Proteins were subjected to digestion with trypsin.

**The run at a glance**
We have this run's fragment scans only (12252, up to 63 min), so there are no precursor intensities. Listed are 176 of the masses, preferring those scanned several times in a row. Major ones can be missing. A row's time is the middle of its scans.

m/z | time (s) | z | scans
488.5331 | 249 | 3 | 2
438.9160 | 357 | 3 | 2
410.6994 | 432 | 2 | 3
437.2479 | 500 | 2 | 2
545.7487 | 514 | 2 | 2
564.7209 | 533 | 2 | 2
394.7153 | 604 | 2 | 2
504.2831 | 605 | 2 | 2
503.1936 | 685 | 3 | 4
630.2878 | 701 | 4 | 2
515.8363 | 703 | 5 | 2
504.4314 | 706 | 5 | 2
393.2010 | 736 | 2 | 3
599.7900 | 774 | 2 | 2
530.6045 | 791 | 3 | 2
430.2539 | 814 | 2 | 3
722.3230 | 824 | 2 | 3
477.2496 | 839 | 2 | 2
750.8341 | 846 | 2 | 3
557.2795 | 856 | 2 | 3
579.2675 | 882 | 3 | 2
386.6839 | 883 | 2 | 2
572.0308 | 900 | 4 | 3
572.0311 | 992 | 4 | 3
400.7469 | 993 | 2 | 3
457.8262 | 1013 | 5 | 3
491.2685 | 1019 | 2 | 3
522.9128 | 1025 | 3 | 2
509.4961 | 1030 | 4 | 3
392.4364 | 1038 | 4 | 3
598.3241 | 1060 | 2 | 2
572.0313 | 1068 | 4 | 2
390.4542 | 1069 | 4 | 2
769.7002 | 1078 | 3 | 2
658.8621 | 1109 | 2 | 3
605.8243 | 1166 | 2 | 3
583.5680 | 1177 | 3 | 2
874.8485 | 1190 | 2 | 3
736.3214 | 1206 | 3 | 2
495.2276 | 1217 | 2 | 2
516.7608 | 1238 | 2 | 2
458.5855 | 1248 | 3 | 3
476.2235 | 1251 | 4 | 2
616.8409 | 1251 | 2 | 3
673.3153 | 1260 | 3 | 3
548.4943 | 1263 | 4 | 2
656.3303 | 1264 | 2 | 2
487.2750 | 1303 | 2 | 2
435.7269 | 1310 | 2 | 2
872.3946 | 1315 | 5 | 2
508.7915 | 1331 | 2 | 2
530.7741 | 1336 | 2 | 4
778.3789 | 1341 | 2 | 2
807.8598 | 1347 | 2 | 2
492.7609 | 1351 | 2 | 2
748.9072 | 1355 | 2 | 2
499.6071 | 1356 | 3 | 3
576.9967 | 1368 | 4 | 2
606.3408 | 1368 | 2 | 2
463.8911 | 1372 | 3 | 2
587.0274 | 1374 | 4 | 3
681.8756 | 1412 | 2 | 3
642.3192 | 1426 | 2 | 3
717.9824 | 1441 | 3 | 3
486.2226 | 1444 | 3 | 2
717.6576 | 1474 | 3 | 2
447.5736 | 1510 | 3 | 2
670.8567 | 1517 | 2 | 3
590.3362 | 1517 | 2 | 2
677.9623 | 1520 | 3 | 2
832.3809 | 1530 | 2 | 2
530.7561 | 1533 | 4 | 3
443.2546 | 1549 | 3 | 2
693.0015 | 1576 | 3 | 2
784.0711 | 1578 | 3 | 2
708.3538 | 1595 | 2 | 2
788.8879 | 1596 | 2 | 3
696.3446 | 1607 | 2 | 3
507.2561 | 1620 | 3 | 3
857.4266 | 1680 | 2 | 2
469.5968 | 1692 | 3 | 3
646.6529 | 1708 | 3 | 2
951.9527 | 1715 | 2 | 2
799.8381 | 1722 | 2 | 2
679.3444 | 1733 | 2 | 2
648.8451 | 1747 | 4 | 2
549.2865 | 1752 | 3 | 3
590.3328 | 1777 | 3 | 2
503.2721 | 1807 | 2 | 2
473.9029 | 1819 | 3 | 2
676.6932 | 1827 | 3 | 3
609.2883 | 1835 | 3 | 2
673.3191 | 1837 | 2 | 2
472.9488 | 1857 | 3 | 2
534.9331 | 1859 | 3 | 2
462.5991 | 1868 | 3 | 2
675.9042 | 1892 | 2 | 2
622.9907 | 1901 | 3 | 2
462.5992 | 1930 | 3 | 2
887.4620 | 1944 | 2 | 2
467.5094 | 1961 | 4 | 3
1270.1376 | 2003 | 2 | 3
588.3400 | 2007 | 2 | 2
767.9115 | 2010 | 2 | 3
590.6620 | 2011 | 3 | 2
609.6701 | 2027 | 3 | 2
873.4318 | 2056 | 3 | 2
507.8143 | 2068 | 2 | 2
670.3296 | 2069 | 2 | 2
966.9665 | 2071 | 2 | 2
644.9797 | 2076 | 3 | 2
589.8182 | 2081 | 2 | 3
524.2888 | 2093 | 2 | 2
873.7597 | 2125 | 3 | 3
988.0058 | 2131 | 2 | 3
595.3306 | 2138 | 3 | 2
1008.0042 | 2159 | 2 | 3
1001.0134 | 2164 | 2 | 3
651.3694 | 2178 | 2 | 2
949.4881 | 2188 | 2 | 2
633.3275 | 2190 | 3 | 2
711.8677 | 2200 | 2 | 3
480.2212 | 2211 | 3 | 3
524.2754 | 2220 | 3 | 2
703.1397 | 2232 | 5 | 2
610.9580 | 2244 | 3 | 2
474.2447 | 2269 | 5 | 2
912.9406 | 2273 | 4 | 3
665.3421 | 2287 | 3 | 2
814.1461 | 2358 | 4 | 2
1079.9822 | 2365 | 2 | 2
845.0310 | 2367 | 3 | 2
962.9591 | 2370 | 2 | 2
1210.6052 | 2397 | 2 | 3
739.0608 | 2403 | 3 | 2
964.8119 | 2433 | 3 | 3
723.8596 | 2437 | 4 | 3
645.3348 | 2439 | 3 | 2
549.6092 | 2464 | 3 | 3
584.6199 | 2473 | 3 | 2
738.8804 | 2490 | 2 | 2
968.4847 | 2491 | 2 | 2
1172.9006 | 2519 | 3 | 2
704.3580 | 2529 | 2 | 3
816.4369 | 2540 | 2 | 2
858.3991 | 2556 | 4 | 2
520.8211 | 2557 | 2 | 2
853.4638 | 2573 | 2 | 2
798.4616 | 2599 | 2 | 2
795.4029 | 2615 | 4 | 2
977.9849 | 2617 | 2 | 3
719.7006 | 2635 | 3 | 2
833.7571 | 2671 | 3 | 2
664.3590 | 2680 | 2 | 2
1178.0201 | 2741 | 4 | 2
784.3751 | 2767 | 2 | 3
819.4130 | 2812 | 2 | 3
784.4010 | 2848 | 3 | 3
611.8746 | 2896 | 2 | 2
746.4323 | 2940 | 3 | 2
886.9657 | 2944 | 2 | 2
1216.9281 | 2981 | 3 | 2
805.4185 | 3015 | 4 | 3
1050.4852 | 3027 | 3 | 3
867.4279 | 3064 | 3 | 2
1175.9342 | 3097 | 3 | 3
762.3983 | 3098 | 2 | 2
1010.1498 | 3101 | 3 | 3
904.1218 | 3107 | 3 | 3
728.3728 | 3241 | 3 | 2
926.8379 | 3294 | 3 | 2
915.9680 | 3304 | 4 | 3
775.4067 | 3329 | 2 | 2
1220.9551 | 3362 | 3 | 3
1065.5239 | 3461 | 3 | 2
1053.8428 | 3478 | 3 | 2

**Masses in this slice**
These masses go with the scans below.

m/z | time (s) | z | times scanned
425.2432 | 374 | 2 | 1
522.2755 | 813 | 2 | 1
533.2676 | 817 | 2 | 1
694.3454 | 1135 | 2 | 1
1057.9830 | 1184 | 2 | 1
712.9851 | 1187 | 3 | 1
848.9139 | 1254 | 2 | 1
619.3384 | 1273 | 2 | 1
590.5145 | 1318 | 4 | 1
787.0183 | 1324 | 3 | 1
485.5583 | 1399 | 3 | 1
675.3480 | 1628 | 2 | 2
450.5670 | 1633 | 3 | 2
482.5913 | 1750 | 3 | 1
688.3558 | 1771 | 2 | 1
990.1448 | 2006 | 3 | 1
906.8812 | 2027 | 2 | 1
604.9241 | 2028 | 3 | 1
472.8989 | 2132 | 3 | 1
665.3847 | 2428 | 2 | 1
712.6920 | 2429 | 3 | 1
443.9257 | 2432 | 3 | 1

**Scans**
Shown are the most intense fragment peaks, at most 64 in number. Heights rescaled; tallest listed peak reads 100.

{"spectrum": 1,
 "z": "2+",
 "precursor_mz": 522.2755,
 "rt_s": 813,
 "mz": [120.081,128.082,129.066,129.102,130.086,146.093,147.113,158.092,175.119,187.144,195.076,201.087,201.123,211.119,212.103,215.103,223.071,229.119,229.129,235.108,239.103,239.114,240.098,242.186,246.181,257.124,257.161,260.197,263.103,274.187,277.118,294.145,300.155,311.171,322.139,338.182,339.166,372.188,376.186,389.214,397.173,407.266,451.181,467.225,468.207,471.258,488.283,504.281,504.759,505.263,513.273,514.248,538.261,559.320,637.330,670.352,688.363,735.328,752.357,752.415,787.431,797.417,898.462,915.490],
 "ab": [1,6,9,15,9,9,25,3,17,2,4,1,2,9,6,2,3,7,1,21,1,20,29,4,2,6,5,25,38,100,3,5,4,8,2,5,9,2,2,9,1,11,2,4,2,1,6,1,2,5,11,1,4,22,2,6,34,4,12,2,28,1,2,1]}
Annotation: 175.12 is y1, 274.19 is y2, 389.21 is y3, 488.28 is y4, 559.32 is y5, 688.36 is y6, 787.43 is y7, 915.49 is y8, 257.12 is b2, 158.09 is y1-NH3, 257.16 is y2-NH3, 372.19 is y3-NH3, 471.26 is y4-NH3, 670.35 is y6-H2O, 898.46 is y8-NH3, 239.11 is b2-H2O, 240.10 is b2-NH3, 338.18 is b3-H2O, 339.17 is b3-NH3, 467.23 is b4-H2O, 468.21 is b4-NH3, 538.26 is b5-H2O, 637.33 is b6-H2O, 752.36 is b7-H2O, 229.13 is a2, 513.27 is p-H2O++, 201.09 is internal-EA, 201.12 is internal-VE-CO, 215.10 is internal-VD, 229.12 is internal-VE, 300.16 is internal-VEA
Rank 1: QQVEAVDVR
Confidence in the match: 0.99

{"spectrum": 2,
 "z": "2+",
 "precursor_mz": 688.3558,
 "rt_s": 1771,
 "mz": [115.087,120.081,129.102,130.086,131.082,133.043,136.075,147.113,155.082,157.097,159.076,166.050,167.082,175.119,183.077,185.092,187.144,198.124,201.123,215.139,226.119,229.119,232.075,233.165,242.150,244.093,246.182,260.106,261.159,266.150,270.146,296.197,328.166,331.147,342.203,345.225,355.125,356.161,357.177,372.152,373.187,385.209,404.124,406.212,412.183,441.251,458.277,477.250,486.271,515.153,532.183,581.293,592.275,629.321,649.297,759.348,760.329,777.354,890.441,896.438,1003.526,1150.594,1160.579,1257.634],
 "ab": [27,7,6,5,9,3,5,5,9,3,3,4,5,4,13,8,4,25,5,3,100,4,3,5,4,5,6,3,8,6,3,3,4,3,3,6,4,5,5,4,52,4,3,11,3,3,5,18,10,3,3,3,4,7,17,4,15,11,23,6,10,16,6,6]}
Annotation: 147.11 is y1, 246.18 is y2, 406.21 is y3, 477.25 is y4, 592.28 is y5, 649.30 is y6, 777.35 is y7, 890.44 is y8, 1003.53 is y9, 1150.59 is y10, 226.12 is b2, 373.19 is b3, 486.27 is b4, 129.10 is y1-H2O, 130.09 is y1-NH3, 759.35 is y7-H2O, 760.33 is y7-NH3, 356.16 is b3-NH3, 198.12 is a2, 458.28 is a4, 232.08 is internal-AC(cam), 233.17 is internal-FI-CO, 242.15 is internal-LQ, 244.09 is internal-GDA, 260.11 is internal-C(cam)V, 261.16 is internal-FI, 372.15 is internal-QGDA, 404.12 is internal-GDAC(cam), 120.08 is immonium F, 133.04 is immonium C(cam)
Rank 1: (+26)-AQFILQGDAC(cam)VK
Confidence in the match: 0.85

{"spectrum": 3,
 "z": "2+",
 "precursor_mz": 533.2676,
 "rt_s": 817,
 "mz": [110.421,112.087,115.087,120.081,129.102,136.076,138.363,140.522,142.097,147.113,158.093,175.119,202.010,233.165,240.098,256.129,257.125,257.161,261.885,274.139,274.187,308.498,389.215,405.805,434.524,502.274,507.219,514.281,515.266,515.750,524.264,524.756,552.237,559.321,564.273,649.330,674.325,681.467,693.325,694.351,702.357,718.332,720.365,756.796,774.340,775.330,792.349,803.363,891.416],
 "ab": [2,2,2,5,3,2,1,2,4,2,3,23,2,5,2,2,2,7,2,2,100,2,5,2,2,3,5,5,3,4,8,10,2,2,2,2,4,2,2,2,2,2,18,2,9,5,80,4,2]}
Relative to scan 1, the neutral mass is about 21.98 Da heavier. The peaks in common include scan 1's b2, y1, y2, y3 and y5.
Annotation: 175.12 is y1, 274.19 is y2, 389.22 is y3, 559.32 is y5, 257.13 is b2, 507.22 is b4, 792.35 is b7, 891.42 is b8, 158.09 is y1-NH3, 257.16 is y2-NH3, 693.33 is y6-NH3, 240.10 is b2-NH3, 774.34 is b7-H2O, 775.33 is b7-NH3, 524.26 is p-H2O++, 524.76 is p-NH3++, 112.09 is immonium R-NH3
Rank 1: QQVEAVDVR and a sodium ion in place of a proton (+21.982 Da), position not fixed by the fragments
Confidence in the match: 0.90

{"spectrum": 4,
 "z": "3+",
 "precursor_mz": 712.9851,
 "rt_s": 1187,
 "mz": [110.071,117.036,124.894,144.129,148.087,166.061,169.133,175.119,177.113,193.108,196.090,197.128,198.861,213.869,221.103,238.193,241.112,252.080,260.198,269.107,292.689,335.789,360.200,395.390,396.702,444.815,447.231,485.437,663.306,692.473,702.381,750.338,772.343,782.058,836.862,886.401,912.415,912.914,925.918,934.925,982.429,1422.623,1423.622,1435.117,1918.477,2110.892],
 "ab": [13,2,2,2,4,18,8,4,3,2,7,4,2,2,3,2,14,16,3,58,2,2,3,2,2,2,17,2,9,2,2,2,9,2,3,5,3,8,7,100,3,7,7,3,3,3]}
Annotation: 175.12 is y1, 360.20 is y3, 447.23 is y4, 663.31 is y6, 836.86 is y16++, 886.40 is y17++, 934.93 is y18++, 269.11 is b2, 925.92 is y18-H2O++, 241.11 is a2, 169.13 is internal-PV-CO, 197.13 is internal-PV, 110.07 is immonium H
Rank 1: MHPVEGIC(cam)SSGTPVTDSQGR + a sodium ion in place of a proton (+21.982 Da) (site open)
Confidence in the match: 0.40

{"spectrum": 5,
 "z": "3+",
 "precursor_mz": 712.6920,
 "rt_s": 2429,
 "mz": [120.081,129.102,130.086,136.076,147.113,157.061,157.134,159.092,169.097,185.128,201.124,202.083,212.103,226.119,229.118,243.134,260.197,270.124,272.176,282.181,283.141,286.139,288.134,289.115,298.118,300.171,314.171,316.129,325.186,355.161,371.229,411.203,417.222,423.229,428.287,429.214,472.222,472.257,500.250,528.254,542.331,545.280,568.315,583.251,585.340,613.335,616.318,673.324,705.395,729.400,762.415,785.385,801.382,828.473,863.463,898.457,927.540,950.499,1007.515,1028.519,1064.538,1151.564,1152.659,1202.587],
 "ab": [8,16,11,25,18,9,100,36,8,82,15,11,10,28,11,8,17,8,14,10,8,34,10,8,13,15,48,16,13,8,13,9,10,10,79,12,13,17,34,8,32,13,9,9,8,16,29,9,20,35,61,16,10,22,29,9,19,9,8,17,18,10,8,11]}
Annotation: 147.11 is y1, 260.20 is y2, 428.29 is y4, 542.33 is y5, 705.40 is y6, 762.42 is y7, 863.46 is y8, 950.50 is y9, 1007.52 is y10, 1064.54 is y11, 1151.56 is y12, 185.13 is b2, 314.17 is b3, 500.25 is b4, 613.34 is b5, 785.39 is b7, 129.10 is y1-H2O, 130.09 is y1-NH3, 423.23 is y8-H2O++, 157.13 is a2, 472.26 is a4, 585.34 is a5, 169.10 is internal-PA, 201.12 is internal-IS, 202.08 is internal-SGG, 212.10 is internal-NP, 229.12 is internal-DI, 243.13 is internal-LE, 272.18 is internal-WL-CO, 282.18 is internal-PAL, 283.14 is internal-NPA, 286.14 is internal-LGD, 288.13 is internal-EW-CO, 289.12 is internal-SSGG, 298.12 is internal-EW-H2O, 300.17 is internal-WL, 316.13 is internal-EW, 411.20 is internal-LEW-H2O, 429.21 is internal-LEW, 472.22 is internal-WLGD, 136.08 is immonium Y, 159.09 is immonium W
Rank 1: ALEWLGDISSGGSTGYNPALK
Confidence in the match: 0.99
Probable second peptide in the scan: LQAEMEVLAPQVVLAQGGGAR, charge 3, m/z 713.05; its peaks: 417.22 is y5, 545.28 is y6, 616.32 is y7, 729.40 is y8, 801.38 is b7, 828.47 is y9, 927.54 is y10

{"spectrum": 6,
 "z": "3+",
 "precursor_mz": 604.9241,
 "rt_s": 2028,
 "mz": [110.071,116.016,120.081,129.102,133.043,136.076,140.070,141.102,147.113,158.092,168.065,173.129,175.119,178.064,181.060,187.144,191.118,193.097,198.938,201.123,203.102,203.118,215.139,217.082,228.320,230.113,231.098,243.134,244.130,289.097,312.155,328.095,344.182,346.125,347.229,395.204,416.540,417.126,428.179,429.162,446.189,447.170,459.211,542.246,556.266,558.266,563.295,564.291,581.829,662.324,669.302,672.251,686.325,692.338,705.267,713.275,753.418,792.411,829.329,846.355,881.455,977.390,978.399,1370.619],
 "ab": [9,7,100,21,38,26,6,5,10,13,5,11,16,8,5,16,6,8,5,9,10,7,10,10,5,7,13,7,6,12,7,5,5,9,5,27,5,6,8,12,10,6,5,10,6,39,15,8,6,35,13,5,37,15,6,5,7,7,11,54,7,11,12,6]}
Annotation: 175.12 is y1, 395.20 is y3, 558.27 is y4, 686.33 is y5, 846.36 is y6, 977.39 is y7, 231.10 is b2, 346.13 is b3, 447.17 is b4, 158.09 is y1-NH3, 669.30 is y5-NH3, 829.33 is y6-NH3, 429.16 is b4-H2O, 542.25 is b5-H2O, 203.10 is a2, 187.14 is internal-TI-CO, 215.14 is internal-TI, 217.08 is internal-DT, 243.13 is internal-IE, 289.10 is internal-C(cam)Q, 344.18 is internal-TIE, 459.21 is internal-EDTI, 120.08 is immonium F, 133.04 is immonium C(cam), 136.08 is immonium Y, 978.40 is y7 13C
Rank 1: TEDTIEFMC(cam)QYGYR
Confidence in the match: 0.99

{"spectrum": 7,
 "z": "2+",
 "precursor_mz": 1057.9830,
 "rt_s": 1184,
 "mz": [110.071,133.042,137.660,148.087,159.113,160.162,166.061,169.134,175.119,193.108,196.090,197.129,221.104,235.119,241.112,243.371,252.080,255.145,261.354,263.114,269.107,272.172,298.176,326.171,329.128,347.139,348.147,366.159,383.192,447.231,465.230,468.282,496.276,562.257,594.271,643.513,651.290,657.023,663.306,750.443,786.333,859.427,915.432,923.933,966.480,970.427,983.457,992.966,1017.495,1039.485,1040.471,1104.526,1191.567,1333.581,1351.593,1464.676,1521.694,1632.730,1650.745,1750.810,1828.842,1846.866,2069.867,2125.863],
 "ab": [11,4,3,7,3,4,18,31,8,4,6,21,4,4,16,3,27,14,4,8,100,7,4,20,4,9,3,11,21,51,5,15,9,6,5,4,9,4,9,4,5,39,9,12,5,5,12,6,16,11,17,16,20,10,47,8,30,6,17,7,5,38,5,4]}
Annotation: 175.12 is y1, 447.23 is y4, 562.26 is y5, 663.31 is y6, 859.43 is y8, 1017.50 is y10, 1104.53 is y11, 1191.57 is y12, 1351.59 is y13, 1464.68 is y14, 1521.69 is y15, 1650.75 is y16, 1846.87 is y18, 923.93 is y18++, 269.11 is b2, 366.16 is b3, 465.23 is b4, 594.27 is b5, 651.29 is b6, 1333.58 is y13-H2O, 1632.73 is y16-H2O, 1828.84 is y18-H2O, 983.46 is y19-H2O++, 348.15 is b3-H2O, 241.11 is a2, 169.13 is internal-PV-CO, 197.13 is internal-PV, 235.12 is internal-HP, 298.18 is internal-TPV, 326.17 is internal-PVE, 383.19 is internal-PVEG, 496.28 is internal-PVEGI, 110.07 is immonium H, 133.04 is immonium C(cam)
Rank 1: MHPVEGIC(cam)SSGTPVTDSQGR
Confidence in the match: 0.99

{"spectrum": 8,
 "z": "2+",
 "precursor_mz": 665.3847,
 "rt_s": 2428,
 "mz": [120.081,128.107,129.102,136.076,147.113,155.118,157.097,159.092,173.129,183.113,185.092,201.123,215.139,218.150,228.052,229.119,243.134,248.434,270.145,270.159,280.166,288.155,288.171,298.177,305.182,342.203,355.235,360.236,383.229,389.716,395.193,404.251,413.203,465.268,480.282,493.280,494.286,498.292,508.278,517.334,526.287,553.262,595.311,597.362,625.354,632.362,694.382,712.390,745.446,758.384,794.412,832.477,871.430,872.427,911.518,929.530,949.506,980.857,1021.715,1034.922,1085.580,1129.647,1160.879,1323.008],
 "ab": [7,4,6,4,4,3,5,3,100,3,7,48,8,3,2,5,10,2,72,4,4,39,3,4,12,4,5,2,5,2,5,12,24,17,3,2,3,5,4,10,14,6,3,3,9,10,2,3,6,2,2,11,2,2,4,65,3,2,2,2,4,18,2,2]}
Annotation: 147.11 is y1, 218.15 is y2, 305.18 is y3, 404.25 is y4, 517.33 is y5, 632.36 is y6, 745.45 is y7, 832.48 is y8, 929.53 is y9, 465.27 is y9++, 1129.65 is y11, 201.12 is b2, 288.16 is b3, 498.29 is b5, 129.10 is y1-H2O, 911.52 is y9-H2O, 183.11 is b2-H2O, 270.15 is b3-H2O, 383.23 is b4-H2O, 480.28 is b5-H2O, 173.13 is a2, 157.10 is internal-PS-CO, 185.09 is internal-PS, 229.12 is internal-LD, 280.17 is internal-SLP-H2O, 298.18 is internal-SLP, 342.20 is internal-LDL, 413.20 is internal-PSLD, 526.29 is internal-PSLDL, 625.35 is internal-PSLDLV
Rank 1: SISLPSLDLVSAK
Confidence in the match: 0.99

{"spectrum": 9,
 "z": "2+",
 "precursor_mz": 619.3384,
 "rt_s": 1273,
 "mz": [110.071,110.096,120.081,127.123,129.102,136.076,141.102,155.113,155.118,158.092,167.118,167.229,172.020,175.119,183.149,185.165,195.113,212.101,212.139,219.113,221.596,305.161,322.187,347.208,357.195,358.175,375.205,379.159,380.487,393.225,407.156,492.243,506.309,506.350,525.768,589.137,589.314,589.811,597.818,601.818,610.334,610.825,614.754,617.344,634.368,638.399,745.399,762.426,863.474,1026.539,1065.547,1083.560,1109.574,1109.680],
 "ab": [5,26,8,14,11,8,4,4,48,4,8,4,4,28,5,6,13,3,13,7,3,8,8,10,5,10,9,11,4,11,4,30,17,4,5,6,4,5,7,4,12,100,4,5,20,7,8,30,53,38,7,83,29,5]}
Annotation: 175.12 is y1, 322.19 is y2, 393.23 is y3, 506.31 is y4, 634.37 is y5, 762.43 is y6, 863.47 is y7, 1026.54 is y8, 1083.56 is y9, 155.12 is b1, 212.14 is b2, 375.21 is b3, 158.09 is y1-NH3, 305.16 is y2-NH3, 617.34 is y5-NH3, 745.40 is y6-NH3, 1065.55 is y9-H2O, 195.11 is b2-NH3, 357.20 is b3-H2O, 358.18 is b3-NH3, 127.12 is a1, 347.21 is a3, 610.33 is p-H2O++, 610.83 is p-NH3++, 219.11 is internal-AF, 120.08 is immonium F, 136.08 is immonium Y
Rank 1: (+26)-KGYTQQLAFR
Confidence in the match: 0.90

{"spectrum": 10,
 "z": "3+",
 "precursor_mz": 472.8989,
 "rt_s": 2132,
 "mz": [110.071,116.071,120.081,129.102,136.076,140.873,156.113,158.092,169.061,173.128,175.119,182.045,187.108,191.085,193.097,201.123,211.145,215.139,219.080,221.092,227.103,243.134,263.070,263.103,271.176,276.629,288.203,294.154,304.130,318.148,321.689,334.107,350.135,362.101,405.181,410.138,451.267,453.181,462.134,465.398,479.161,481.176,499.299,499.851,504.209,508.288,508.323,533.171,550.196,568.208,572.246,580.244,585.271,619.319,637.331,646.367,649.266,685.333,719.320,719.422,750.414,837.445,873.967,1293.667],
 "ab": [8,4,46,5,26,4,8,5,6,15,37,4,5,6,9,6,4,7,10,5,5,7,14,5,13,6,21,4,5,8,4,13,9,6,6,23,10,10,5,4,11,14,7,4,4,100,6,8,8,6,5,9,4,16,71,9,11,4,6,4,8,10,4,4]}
Annotation: 175.12 is y1, 288.20 is y2, 451.27 is y3, 508.29 is y4, 637.33 is y5, 750.41 is y6, 837.45 is y7, 263.10 is b2, 410.14 is b3, 481.18 is b4, 580.24 is b5, 158.09 is y1-NH3, 271.18 is y2-NH3, 619.32 is y5-H2O, 649.27 is b6-H2O, 453.18 is a4, 173.13 is internal-SL-CO, 187.11 is internal-VS, 191.09 is internal-M(ox)A-CO, 193.10 is internal-GY-CO, 201.12 is internal-SL, 215.14 is internal-LE-CO, 219.08 is internal-M(ox)A, 221.09 is internal-GY, 243.13 is internal-LE, 263.07 is internal-DM(ox), 318.15 is internal-M(ox)AV, 334.11 is internal-DM(ox)A, 350.14 is internal-EGY, 405.18 is internal-M(ox)AVS, 120.08 is immonium F, 136.08 is immonium Y
Rank 1: FDM(ox)AVSLEGYLR
Confidence in the match: 0.99

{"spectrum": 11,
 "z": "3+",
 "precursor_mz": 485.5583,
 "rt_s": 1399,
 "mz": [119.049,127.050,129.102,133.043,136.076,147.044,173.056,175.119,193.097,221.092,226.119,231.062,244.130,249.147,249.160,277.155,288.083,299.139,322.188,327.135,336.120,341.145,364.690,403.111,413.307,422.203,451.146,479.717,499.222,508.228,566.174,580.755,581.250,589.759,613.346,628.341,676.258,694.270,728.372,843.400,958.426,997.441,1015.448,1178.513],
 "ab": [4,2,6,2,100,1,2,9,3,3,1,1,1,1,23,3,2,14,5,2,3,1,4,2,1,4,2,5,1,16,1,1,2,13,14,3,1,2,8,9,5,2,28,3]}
Annotation: 175.12 is y1, 322.19 is y2, 613.35 is y4, 728.37 is y5, 364.69 is y5++, 843.40 is y6, 422.20 is y6++, 958.43 is y7, 479.72 is y7++, 1015.45 is y8, 508.23 is y8++, 1178.51 is y9, 589.76 is y9++, 277.16 is b2, 997.44 is y8-H2O, 499.22 is y8-H2O++, 580.76 is y9-H2O++, 581.25 is y9-NH3++, 249.16 is a2, 173.06 is internal-GD, 193.10 is internal-YG-CO, 221.09 is internal-YG, 231.06 is internal-DD, 244.13 is internal-DK, 288.08 is internal-GDD, 299.14 is internal-YY-CO, 327.14 is internal-YY, 336.12 is internal-YGD, 403.11 is internal-GDDD, 451.15 is internal-YGDD, 136.08 is immonium Y
Rank 1: LYYGDDDKYFR
Confidence in the match: 0.99

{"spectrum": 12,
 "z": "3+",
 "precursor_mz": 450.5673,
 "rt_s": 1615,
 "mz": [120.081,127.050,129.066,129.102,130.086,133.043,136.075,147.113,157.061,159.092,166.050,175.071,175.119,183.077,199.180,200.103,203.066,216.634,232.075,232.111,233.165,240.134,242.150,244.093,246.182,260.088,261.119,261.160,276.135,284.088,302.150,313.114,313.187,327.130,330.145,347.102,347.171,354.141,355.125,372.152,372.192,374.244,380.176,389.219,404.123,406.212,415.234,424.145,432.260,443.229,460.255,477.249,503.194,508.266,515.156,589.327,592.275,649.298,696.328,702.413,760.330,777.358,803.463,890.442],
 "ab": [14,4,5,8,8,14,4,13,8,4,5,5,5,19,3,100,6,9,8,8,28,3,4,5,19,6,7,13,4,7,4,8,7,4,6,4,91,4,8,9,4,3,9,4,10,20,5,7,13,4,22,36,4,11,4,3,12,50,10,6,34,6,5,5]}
Relative to scan 2, this peptide measures about 26.02 Da lighter. Shared peaks include scan 2's y1, y2, y3, y4, y5, y6, y7 and y8. Moved by the same mass: scan 2's b2 to 200.10, b3 to 347.17, b4 to 460.26.
Annotation: 147.11 is y1, 246.18 is y2, 406.21 is y3, 477.25 is y4, 592.28 is y5, 649.30 is y6, 777.36 is y7, 890.44 is y8, 200.10 is b2, 347.17 is b3, 460.26 is b4, 129.10 is y1-H2O, 130.09 is y1-NH3, 760.33 is y7-NH3, 380.18 is y7-H2O++, 183.08 is b2-NH3, 330.15 is b3-NH3, 443.23 is b4-NH3, 432.26 is a4, 232.08 is internal-AC(cam), 233.17 is internal-FI-CO, 242.15 is internal-LQ, 244.09 is internal-GDA, 261.16 is internal-FI, 276.14 is internal-QF, 347.10 is internal-DAC(cam), 372.15 is internal-QGDA, 374.24 is internal-FIL, 389.22 is internal-QFI, 404.12 is internal-GDAC(cam), 120.08 is immonium F, 133.04 is immonium C(cam)
Rank 1: AQFILQGDAC(cam)VK
Confidence in the match: 0.99

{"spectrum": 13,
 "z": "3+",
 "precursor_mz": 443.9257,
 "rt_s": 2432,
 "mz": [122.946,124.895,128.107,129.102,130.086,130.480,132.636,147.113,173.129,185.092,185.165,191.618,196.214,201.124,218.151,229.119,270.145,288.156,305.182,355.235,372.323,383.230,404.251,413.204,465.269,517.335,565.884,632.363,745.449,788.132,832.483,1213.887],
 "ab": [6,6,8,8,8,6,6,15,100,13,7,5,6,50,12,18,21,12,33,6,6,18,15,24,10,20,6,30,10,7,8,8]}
The same neutral mass as scan 8, at another charge and at about the same time. The peaks in common include that scan's y2, y3, y4, y5, y6, y7, y8 and y9++.
Annotation: 147.11 is y1, 218.15 is y2, 305.18 is y3, 404.25 is y4, 517.34 is y5, 632.36 is y6, 745.45 is y7, 832.48 is y8, 465.27 is y9++, 201.12 is b2, 288.16 is b3, 129.10 is y1-H2O, 130.09 is y1-NH3, 270.15 is b3-H2O, 383.23 is b4-H2O, 173.13 is a2, 185.09 is internal-PS, 229.12 is internal-LD, 413.20 is internal-PSLD
Rank 1: SISLPSLDLVSAK
Confidence in the match: 0.99

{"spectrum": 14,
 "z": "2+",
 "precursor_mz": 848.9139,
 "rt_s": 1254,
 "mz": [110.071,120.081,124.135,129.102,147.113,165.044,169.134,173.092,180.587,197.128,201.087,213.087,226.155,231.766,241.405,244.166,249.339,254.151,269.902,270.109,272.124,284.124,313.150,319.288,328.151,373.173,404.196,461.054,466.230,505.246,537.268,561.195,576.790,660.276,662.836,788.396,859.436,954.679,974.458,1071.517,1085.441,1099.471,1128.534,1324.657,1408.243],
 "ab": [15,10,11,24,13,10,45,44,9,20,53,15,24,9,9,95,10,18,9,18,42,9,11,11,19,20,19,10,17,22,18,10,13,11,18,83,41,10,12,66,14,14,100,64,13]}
Annotation: 147.11 is y1, 244.17 is y2, 404.20 is y3, 505.25 is y4, 788.40 is y7, 859.44 is y8, 974.46 is y9, 1071.52 is y10, 1128.53 is y11, 1324.66 is y13, 662.84 is y13++, 201.09 is b2, 272.12 is b3, 373.17 is b4, 129.10 is y1-H2O, 226.16 is y2-H2O, 173.09 is a2, 169.13 is internal-PV-CO, 197.13 is internal-PV, 213.09 is internal-PD, 254.15 is internal-PVG, 270.11 is internal-GPD, 284.12 is internal-PDA, 466.23 is internal-PVGPD, 537.27 is internal-PVGPDA
Rank 1: AEATPVGPDAPSVTC(cam)PK
Confidence in the match: 0.99

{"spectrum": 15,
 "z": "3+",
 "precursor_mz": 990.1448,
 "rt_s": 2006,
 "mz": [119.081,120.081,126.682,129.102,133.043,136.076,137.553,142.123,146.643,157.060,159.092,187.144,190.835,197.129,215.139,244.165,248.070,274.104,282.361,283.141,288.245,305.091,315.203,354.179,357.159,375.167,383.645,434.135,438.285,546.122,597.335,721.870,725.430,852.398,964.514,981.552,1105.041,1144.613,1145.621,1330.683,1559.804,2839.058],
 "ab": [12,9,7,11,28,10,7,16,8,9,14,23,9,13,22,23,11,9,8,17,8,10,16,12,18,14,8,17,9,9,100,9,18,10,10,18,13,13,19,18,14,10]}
Annotation: 244.17 is y2, 315.20 is y3, 597.34 is y6, 725.43 is y7, 981.55 is y9, 1144.61 is y10, 1330.68 is y11, 1559.80 is y13, 215.14 is b2, 375.17 is b3, 129.10 is y1-H2O, 964.51 is y9-NH3, 197.13 is b2-H2O, 357.16 is b3-H2O, 187.14 is a2, 248.07 is internal-C(cam)S, 274.10 is internal-SGE, 283.14 is internal-PGQ, 305.09 is internal-C(cam)SG, 354.18 is internal-PGQA, 434.14 is internal-C(cam)SGE, 133.04 is immonium C(cam), 136.08 is immonium Y, 159.09 is immonium W
Rank 1: ITC(cam)SGELLDEQYTQWYQQKPGQAPK
Confidence in the match: 0.90

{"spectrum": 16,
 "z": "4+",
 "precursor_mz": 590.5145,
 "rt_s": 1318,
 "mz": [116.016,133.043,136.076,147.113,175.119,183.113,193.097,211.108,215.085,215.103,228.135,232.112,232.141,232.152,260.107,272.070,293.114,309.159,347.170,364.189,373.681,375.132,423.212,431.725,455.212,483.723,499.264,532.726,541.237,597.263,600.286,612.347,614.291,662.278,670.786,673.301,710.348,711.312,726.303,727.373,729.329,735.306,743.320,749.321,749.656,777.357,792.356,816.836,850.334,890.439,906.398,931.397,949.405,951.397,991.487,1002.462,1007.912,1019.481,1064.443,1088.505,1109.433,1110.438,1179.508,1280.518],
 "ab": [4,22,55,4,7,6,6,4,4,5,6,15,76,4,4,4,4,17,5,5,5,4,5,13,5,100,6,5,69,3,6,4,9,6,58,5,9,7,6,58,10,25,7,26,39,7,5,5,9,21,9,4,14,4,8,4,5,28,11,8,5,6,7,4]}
Annotation: 175.12 is y1, 232.14 is y2, 347.17 is y3, 309.16 is y5++, 373.68 is y6++, 455.21 is y7++, 483.72 is y8++, 541.24 is y9++, 670.79 is y11++, 735.31 is y12++, 816.84 is y13++, 711.31 is y17+++, 749.32 is y18+++, 228.14 is b2, 499.26 is b4, 612.35 is b5, 727.37 is b6, 364.19 is b6++, 890.44 is b7, 1019.48 is b8, 1179.51 is b9, 600.29 is y5-NH3, 729.33 is y6-NH3, 949.41 is y8-NH3, 532.73 is y9-NH3++, 662.28 is y11-NH3++, 726.30 is y12-H2O++, 211.11 is b2-NH3, 710.35 is b6-NH3, 1002.46 is b8-NH3, 991.49 is a8, 215.10 is internal-VD, 232.11 is internal-C(cam)V-CO, 260.11 is internal-C(cam)V, 293.11 is internal-YE, 375.13 is internal-C(cam)VD, 133.04 is immonium C(cam), 136.08 is immonium Y, 749.66 is y18+++ 13C
Rank 1: LNDRLDYEC(cam)VDGYENRDGR
Confidence in the match: 0.99

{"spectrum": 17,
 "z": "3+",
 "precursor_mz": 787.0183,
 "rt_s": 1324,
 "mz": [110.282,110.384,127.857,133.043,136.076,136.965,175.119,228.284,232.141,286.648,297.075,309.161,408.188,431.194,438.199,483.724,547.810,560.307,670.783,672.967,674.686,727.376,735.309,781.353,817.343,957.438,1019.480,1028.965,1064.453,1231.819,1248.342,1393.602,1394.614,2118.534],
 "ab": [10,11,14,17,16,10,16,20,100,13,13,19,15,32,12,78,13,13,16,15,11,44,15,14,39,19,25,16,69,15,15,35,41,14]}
The same neutral mass as scan 16, in a different charge state and at about the same time. Shared peaks include that scan's b6, b8, y1, y2, y5++, y8++, y11++ and y12++.
Annotation: 175.12 is y1, 232.14 is y2, 309.16 is y5++, 483.72 is y8++, 670.78 is y11++, 735.31 is y12++, 672.97 is y16+++, 727.38 is b6, 1019.48 is b8, 1393.60 is b11, 1064.45 is b17++, 781.35 is p-NH3+++, 133.04 is immonium C(cam), 136.08 is immonium Y, 1394.61 is b11 13C
Rank 1: LNDRLDYEC(cam)VDGYENRDGR
Confidence in the match: 0.90

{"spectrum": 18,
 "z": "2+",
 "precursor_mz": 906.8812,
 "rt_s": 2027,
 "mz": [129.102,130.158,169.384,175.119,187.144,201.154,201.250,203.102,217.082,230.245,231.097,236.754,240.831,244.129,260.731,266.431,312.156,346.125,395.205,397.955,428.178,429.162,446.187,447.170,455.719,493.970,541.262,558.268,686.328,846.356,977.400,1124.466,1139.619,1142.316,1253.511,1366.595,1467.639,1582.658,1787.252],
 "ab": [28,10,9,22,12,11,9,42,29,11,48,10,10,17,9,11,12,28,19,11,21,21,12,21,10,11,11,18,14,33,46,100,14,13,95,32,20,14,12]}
Same neutral mass as scan 6, at another charge and at about the same time. The peaks in common include that scan's b3, b4, y1, y3, y4, y5, y6 and y7.
Annotation: 175.12 is y1, 395.21 is y3, 558.27 is y4, 686.33 is y5, 846.36 is y6, 977.40 is y7, 1124.47 is y8, 1253.51 is y9, 1366.60 is y10, 1467.64 is y11, 1582.66 is y12, 231.10 is b2, 346.13 is b3, 447.17 is b4, 429.16 is b4-H2O, 203.10 is a2, 217.08 is internal-DT
Rank 1: TEDTIEFMC(cam)QYGYR
Confidence in the match: 0.99

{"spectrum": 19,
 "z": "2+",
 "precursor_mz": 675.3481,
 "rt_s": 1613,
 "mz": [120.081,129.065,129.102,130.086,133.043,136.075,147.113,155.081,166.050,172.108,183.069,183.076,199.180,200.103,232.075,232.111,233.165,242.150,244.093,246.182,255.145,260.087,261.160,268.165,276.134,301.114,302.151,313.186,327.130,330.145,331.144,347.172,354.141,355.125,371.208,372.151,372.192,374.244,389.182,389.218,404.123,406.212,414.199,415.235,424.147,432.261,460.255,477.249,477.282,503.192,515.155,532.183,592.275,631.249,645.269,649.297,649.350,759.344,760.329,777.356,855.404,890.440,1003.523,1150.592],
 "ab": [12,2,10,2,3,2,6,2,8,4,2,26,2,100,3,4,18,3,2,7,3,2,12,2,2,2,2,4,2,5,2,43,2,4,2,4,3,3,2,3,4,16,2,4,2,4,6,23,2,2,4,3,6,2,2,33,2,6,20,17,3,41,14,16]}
The same neutral mass as scan 12, in a different charge state and at about the same time. The peaks in common include scan 12's y1, y2, y3, y4, y5, y6, y7 and y8.
Annotation: 147.11 is y1, 246.18 is y2, 406.21 is y3, 477.25 is y4, 592.28 is y5, 649.30 is y6, 777.36 is y7, 389.18 is y7++, 890.44 is y8, 1003.52 is y9, 1150.59 is y10, 200.10 is b2, 347.17 is b3, 460.26 is b4, 129.10 is y1-H2O, 130.09 is y1-NH3, 759.34 is y7-H2O, 760.33 is y7-NH3, 183.08 is b2-NH3, 330.15 is b3-NH3, 172.11 is a2, 432.26 is a4, 232.08 is internal-AC(cam), 233.17 is internal-FI-CO, 242.15 is internal-LQ, 244.09 is internal-GDA, 261.16 is internal-FI, 276.13 is internal-QF, 301.11 is internal-QGD, 331.14 is internal-AC(cam)V, 372.15 is internal-QGDA, 374.24 is internal-FIL, 389.22 is internal-QFI, 404.12 is internal-GDAC(cam), 414.20 is internal-LQGD, 120.08 is immonium F, 133.04 is immonium C(cam)
Rank 1: AQFILQGDAC(cam)VK
Confidence in the match: 0.99

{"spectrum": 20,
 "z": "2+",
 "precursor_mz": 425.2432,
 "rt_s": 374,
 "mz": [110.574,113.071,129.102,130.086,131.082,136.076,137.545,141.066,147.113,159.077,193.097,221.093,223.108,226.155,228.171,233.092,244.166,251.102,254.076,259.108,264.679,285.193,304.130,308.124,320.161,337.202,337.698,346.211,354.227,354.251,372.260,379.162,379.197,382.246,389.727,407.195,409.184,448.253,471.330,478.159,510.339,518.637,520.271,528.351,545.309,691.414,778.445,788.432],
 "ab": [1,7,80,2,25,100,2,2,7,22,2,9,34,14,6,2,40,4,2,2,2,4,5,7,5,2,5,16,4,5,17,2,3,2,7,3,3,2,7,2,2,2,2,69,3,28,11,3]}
Annotation: 147.11 is y1, 244.17 is y2, 372.26 is y3, 471.33 is y4, 528.35 is y5, 264.68 is y5++, 691.41 is y6, 346.21 is y6++, 778.45 is y7, 389.73 is y7++, 159.08 is b2, 379.16 is b4, 129.10 is y1-H2O, 130.09 is y1-NH3, 226.16 is y2-H2O, 354.25 is y3-H2O, 337.70 is y6-NH3++, 141.07 is b2-H2O, 304.13 is b3-H2O, 131.08 is a2, 193.10 is internal-YG-CO, 221.09 is internal-YG, 223.11 is internal-SY-CO, 228.17 is internal-VK, 233.09 is internal-SY-H2O, 251.10 is internal-SY, 285.19 is internal-GVK, 308.12 is internal-SYG, 320.16 is internal-YGV, 382.25 is internal-GVKP, 407.20 is internal-SYGV, 448.25 is internal-YGVK, 136.08 is immonium Y
Rank 1: ASYGVKPK
Confidence in the match: 0.99

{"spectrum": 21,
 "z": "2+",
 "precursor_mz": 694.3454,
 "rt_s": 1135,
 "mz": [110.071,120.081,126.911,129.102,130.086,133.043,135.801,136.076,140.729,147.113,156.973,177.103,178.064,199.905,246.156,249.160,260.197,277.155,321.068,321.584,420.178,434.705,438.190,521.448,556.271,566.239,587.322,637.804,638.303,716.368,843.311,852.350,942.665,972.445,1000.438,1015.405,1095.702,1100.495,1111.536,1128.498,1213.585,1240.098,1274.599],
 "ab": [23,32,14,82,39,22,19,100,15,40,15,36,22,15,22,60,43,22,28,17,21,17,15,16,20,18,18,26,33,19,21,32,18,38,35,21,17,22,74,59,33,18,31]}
Annotation: 147.11 is y1, 260.20 is y2, 1111.54 is y10, 556.27 is y10++, 1274.60 is y11, 637.80 is y11++, 277.16 is b2, 1000.44 is b9, 1128.50 is b10, 129.10 is y1-H2O, 130.09 is y1-NH3, 249.16 is a2, 972.45 is a9, 1100.50 is a10, 136.08 is immonium Y, 638.30 is y11++ 13C
Rank 1: IYGNQDTSVQLK and a sodium ion in place of a proton (+21.982 Da), position not fixed by the fragments
Confidence in the match: 0.40

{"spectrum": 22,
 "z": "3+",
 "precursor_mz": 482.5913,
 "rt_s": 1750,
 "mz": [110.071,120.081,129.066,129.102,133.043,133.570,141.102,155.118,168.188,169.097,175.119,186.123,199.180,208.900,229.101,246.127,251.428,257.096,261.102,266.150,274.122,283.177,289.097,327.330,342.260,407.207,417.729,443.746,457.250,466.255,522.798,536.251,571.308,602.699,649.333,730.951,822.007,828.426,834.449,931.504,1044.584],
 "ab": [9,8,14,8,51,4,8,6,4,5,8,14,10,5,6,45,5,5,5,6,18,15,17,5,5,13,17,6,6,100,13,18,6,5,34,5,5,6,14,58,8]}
Annotation: 175.12 is y1, 407.21 is y3, 536.25 is y4, 649.33 is y5, 834.45 is y6, 417.73 is y6++, 931.50 is y7, 466.26 is y7++, 1044.58 is y8, 522.80 is y8++, 129.07 is b2, 289.10 is b3, 457.25 is y7-H2O++, 261.10 is a3, 246.13 is internal-C(cam)L-CO, 274.12 is internal-C(cam)L, 283.18 is internal-PK(cam), 133.04 is immonium C(cam)
Rank 1: GAC(cam)LLPK(cam)IETMR
Confidence in the match: 0.90

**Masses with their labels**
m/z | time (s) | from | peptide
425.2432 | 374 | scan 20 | ASYGVKPK
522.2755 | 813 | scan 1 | QQVEAVDVR
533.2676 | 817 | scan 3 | QQVEAVDVR with a sodium ion in place of a proton (+21.982 Da) (unlocalised)
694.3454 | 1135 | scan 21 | IYGNQDTSVQLK with a sodium ion in place of a proton (+21.982 Da); the site is not settled (only a guess)
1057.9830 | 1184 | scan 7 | MHPVEGIC(cam)SSGTPVTDSQGR
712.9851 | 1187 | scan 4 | MHPVEGIC(cam)SSGTPVTDSQGR plus a sodium ion in place of a proton (+21.982 Da), site not determined (only a guess)
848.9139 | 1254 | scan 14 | AEATPVGPDAPSVTC(cam)PK
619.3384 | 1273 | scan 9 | (+26)-KGYTQQLAFR
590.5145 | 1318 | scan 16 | LNDRLDYEC(cam)VDGYENRDGR
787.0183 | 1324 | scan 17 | LNDRLDYEC(cam)VDGYENRDGR
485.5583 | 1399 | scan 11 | LYYGDDDKYFR
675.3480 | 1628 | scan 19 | AQFILQGDAC(cam)VK
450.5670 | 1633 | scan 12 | AQFILQGDAC(cam)VK
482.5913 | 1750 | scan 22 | GAC(cam)LLPK(cam)IETMR
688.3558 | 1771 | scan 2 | (+26)-AQFILQGDAC(cam)VK
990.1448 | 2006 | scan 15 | ITC(cam)SGELLDEQYTQWYQQKPGQAPK
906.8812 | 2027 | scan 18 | TEDTIEFMC(cam)QYGYR
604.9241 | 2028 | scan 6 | TEDTIEFMC(cam)QYGYR
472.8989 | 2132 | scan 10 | FDM(ox)AVSLEGYLR
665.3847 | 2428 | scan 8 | SISLPSLDLVSAK
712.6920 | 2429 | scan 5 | ALEWLGDISSGGSTGYNPALK
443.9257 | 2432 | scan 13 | SISLPSLDLVSAK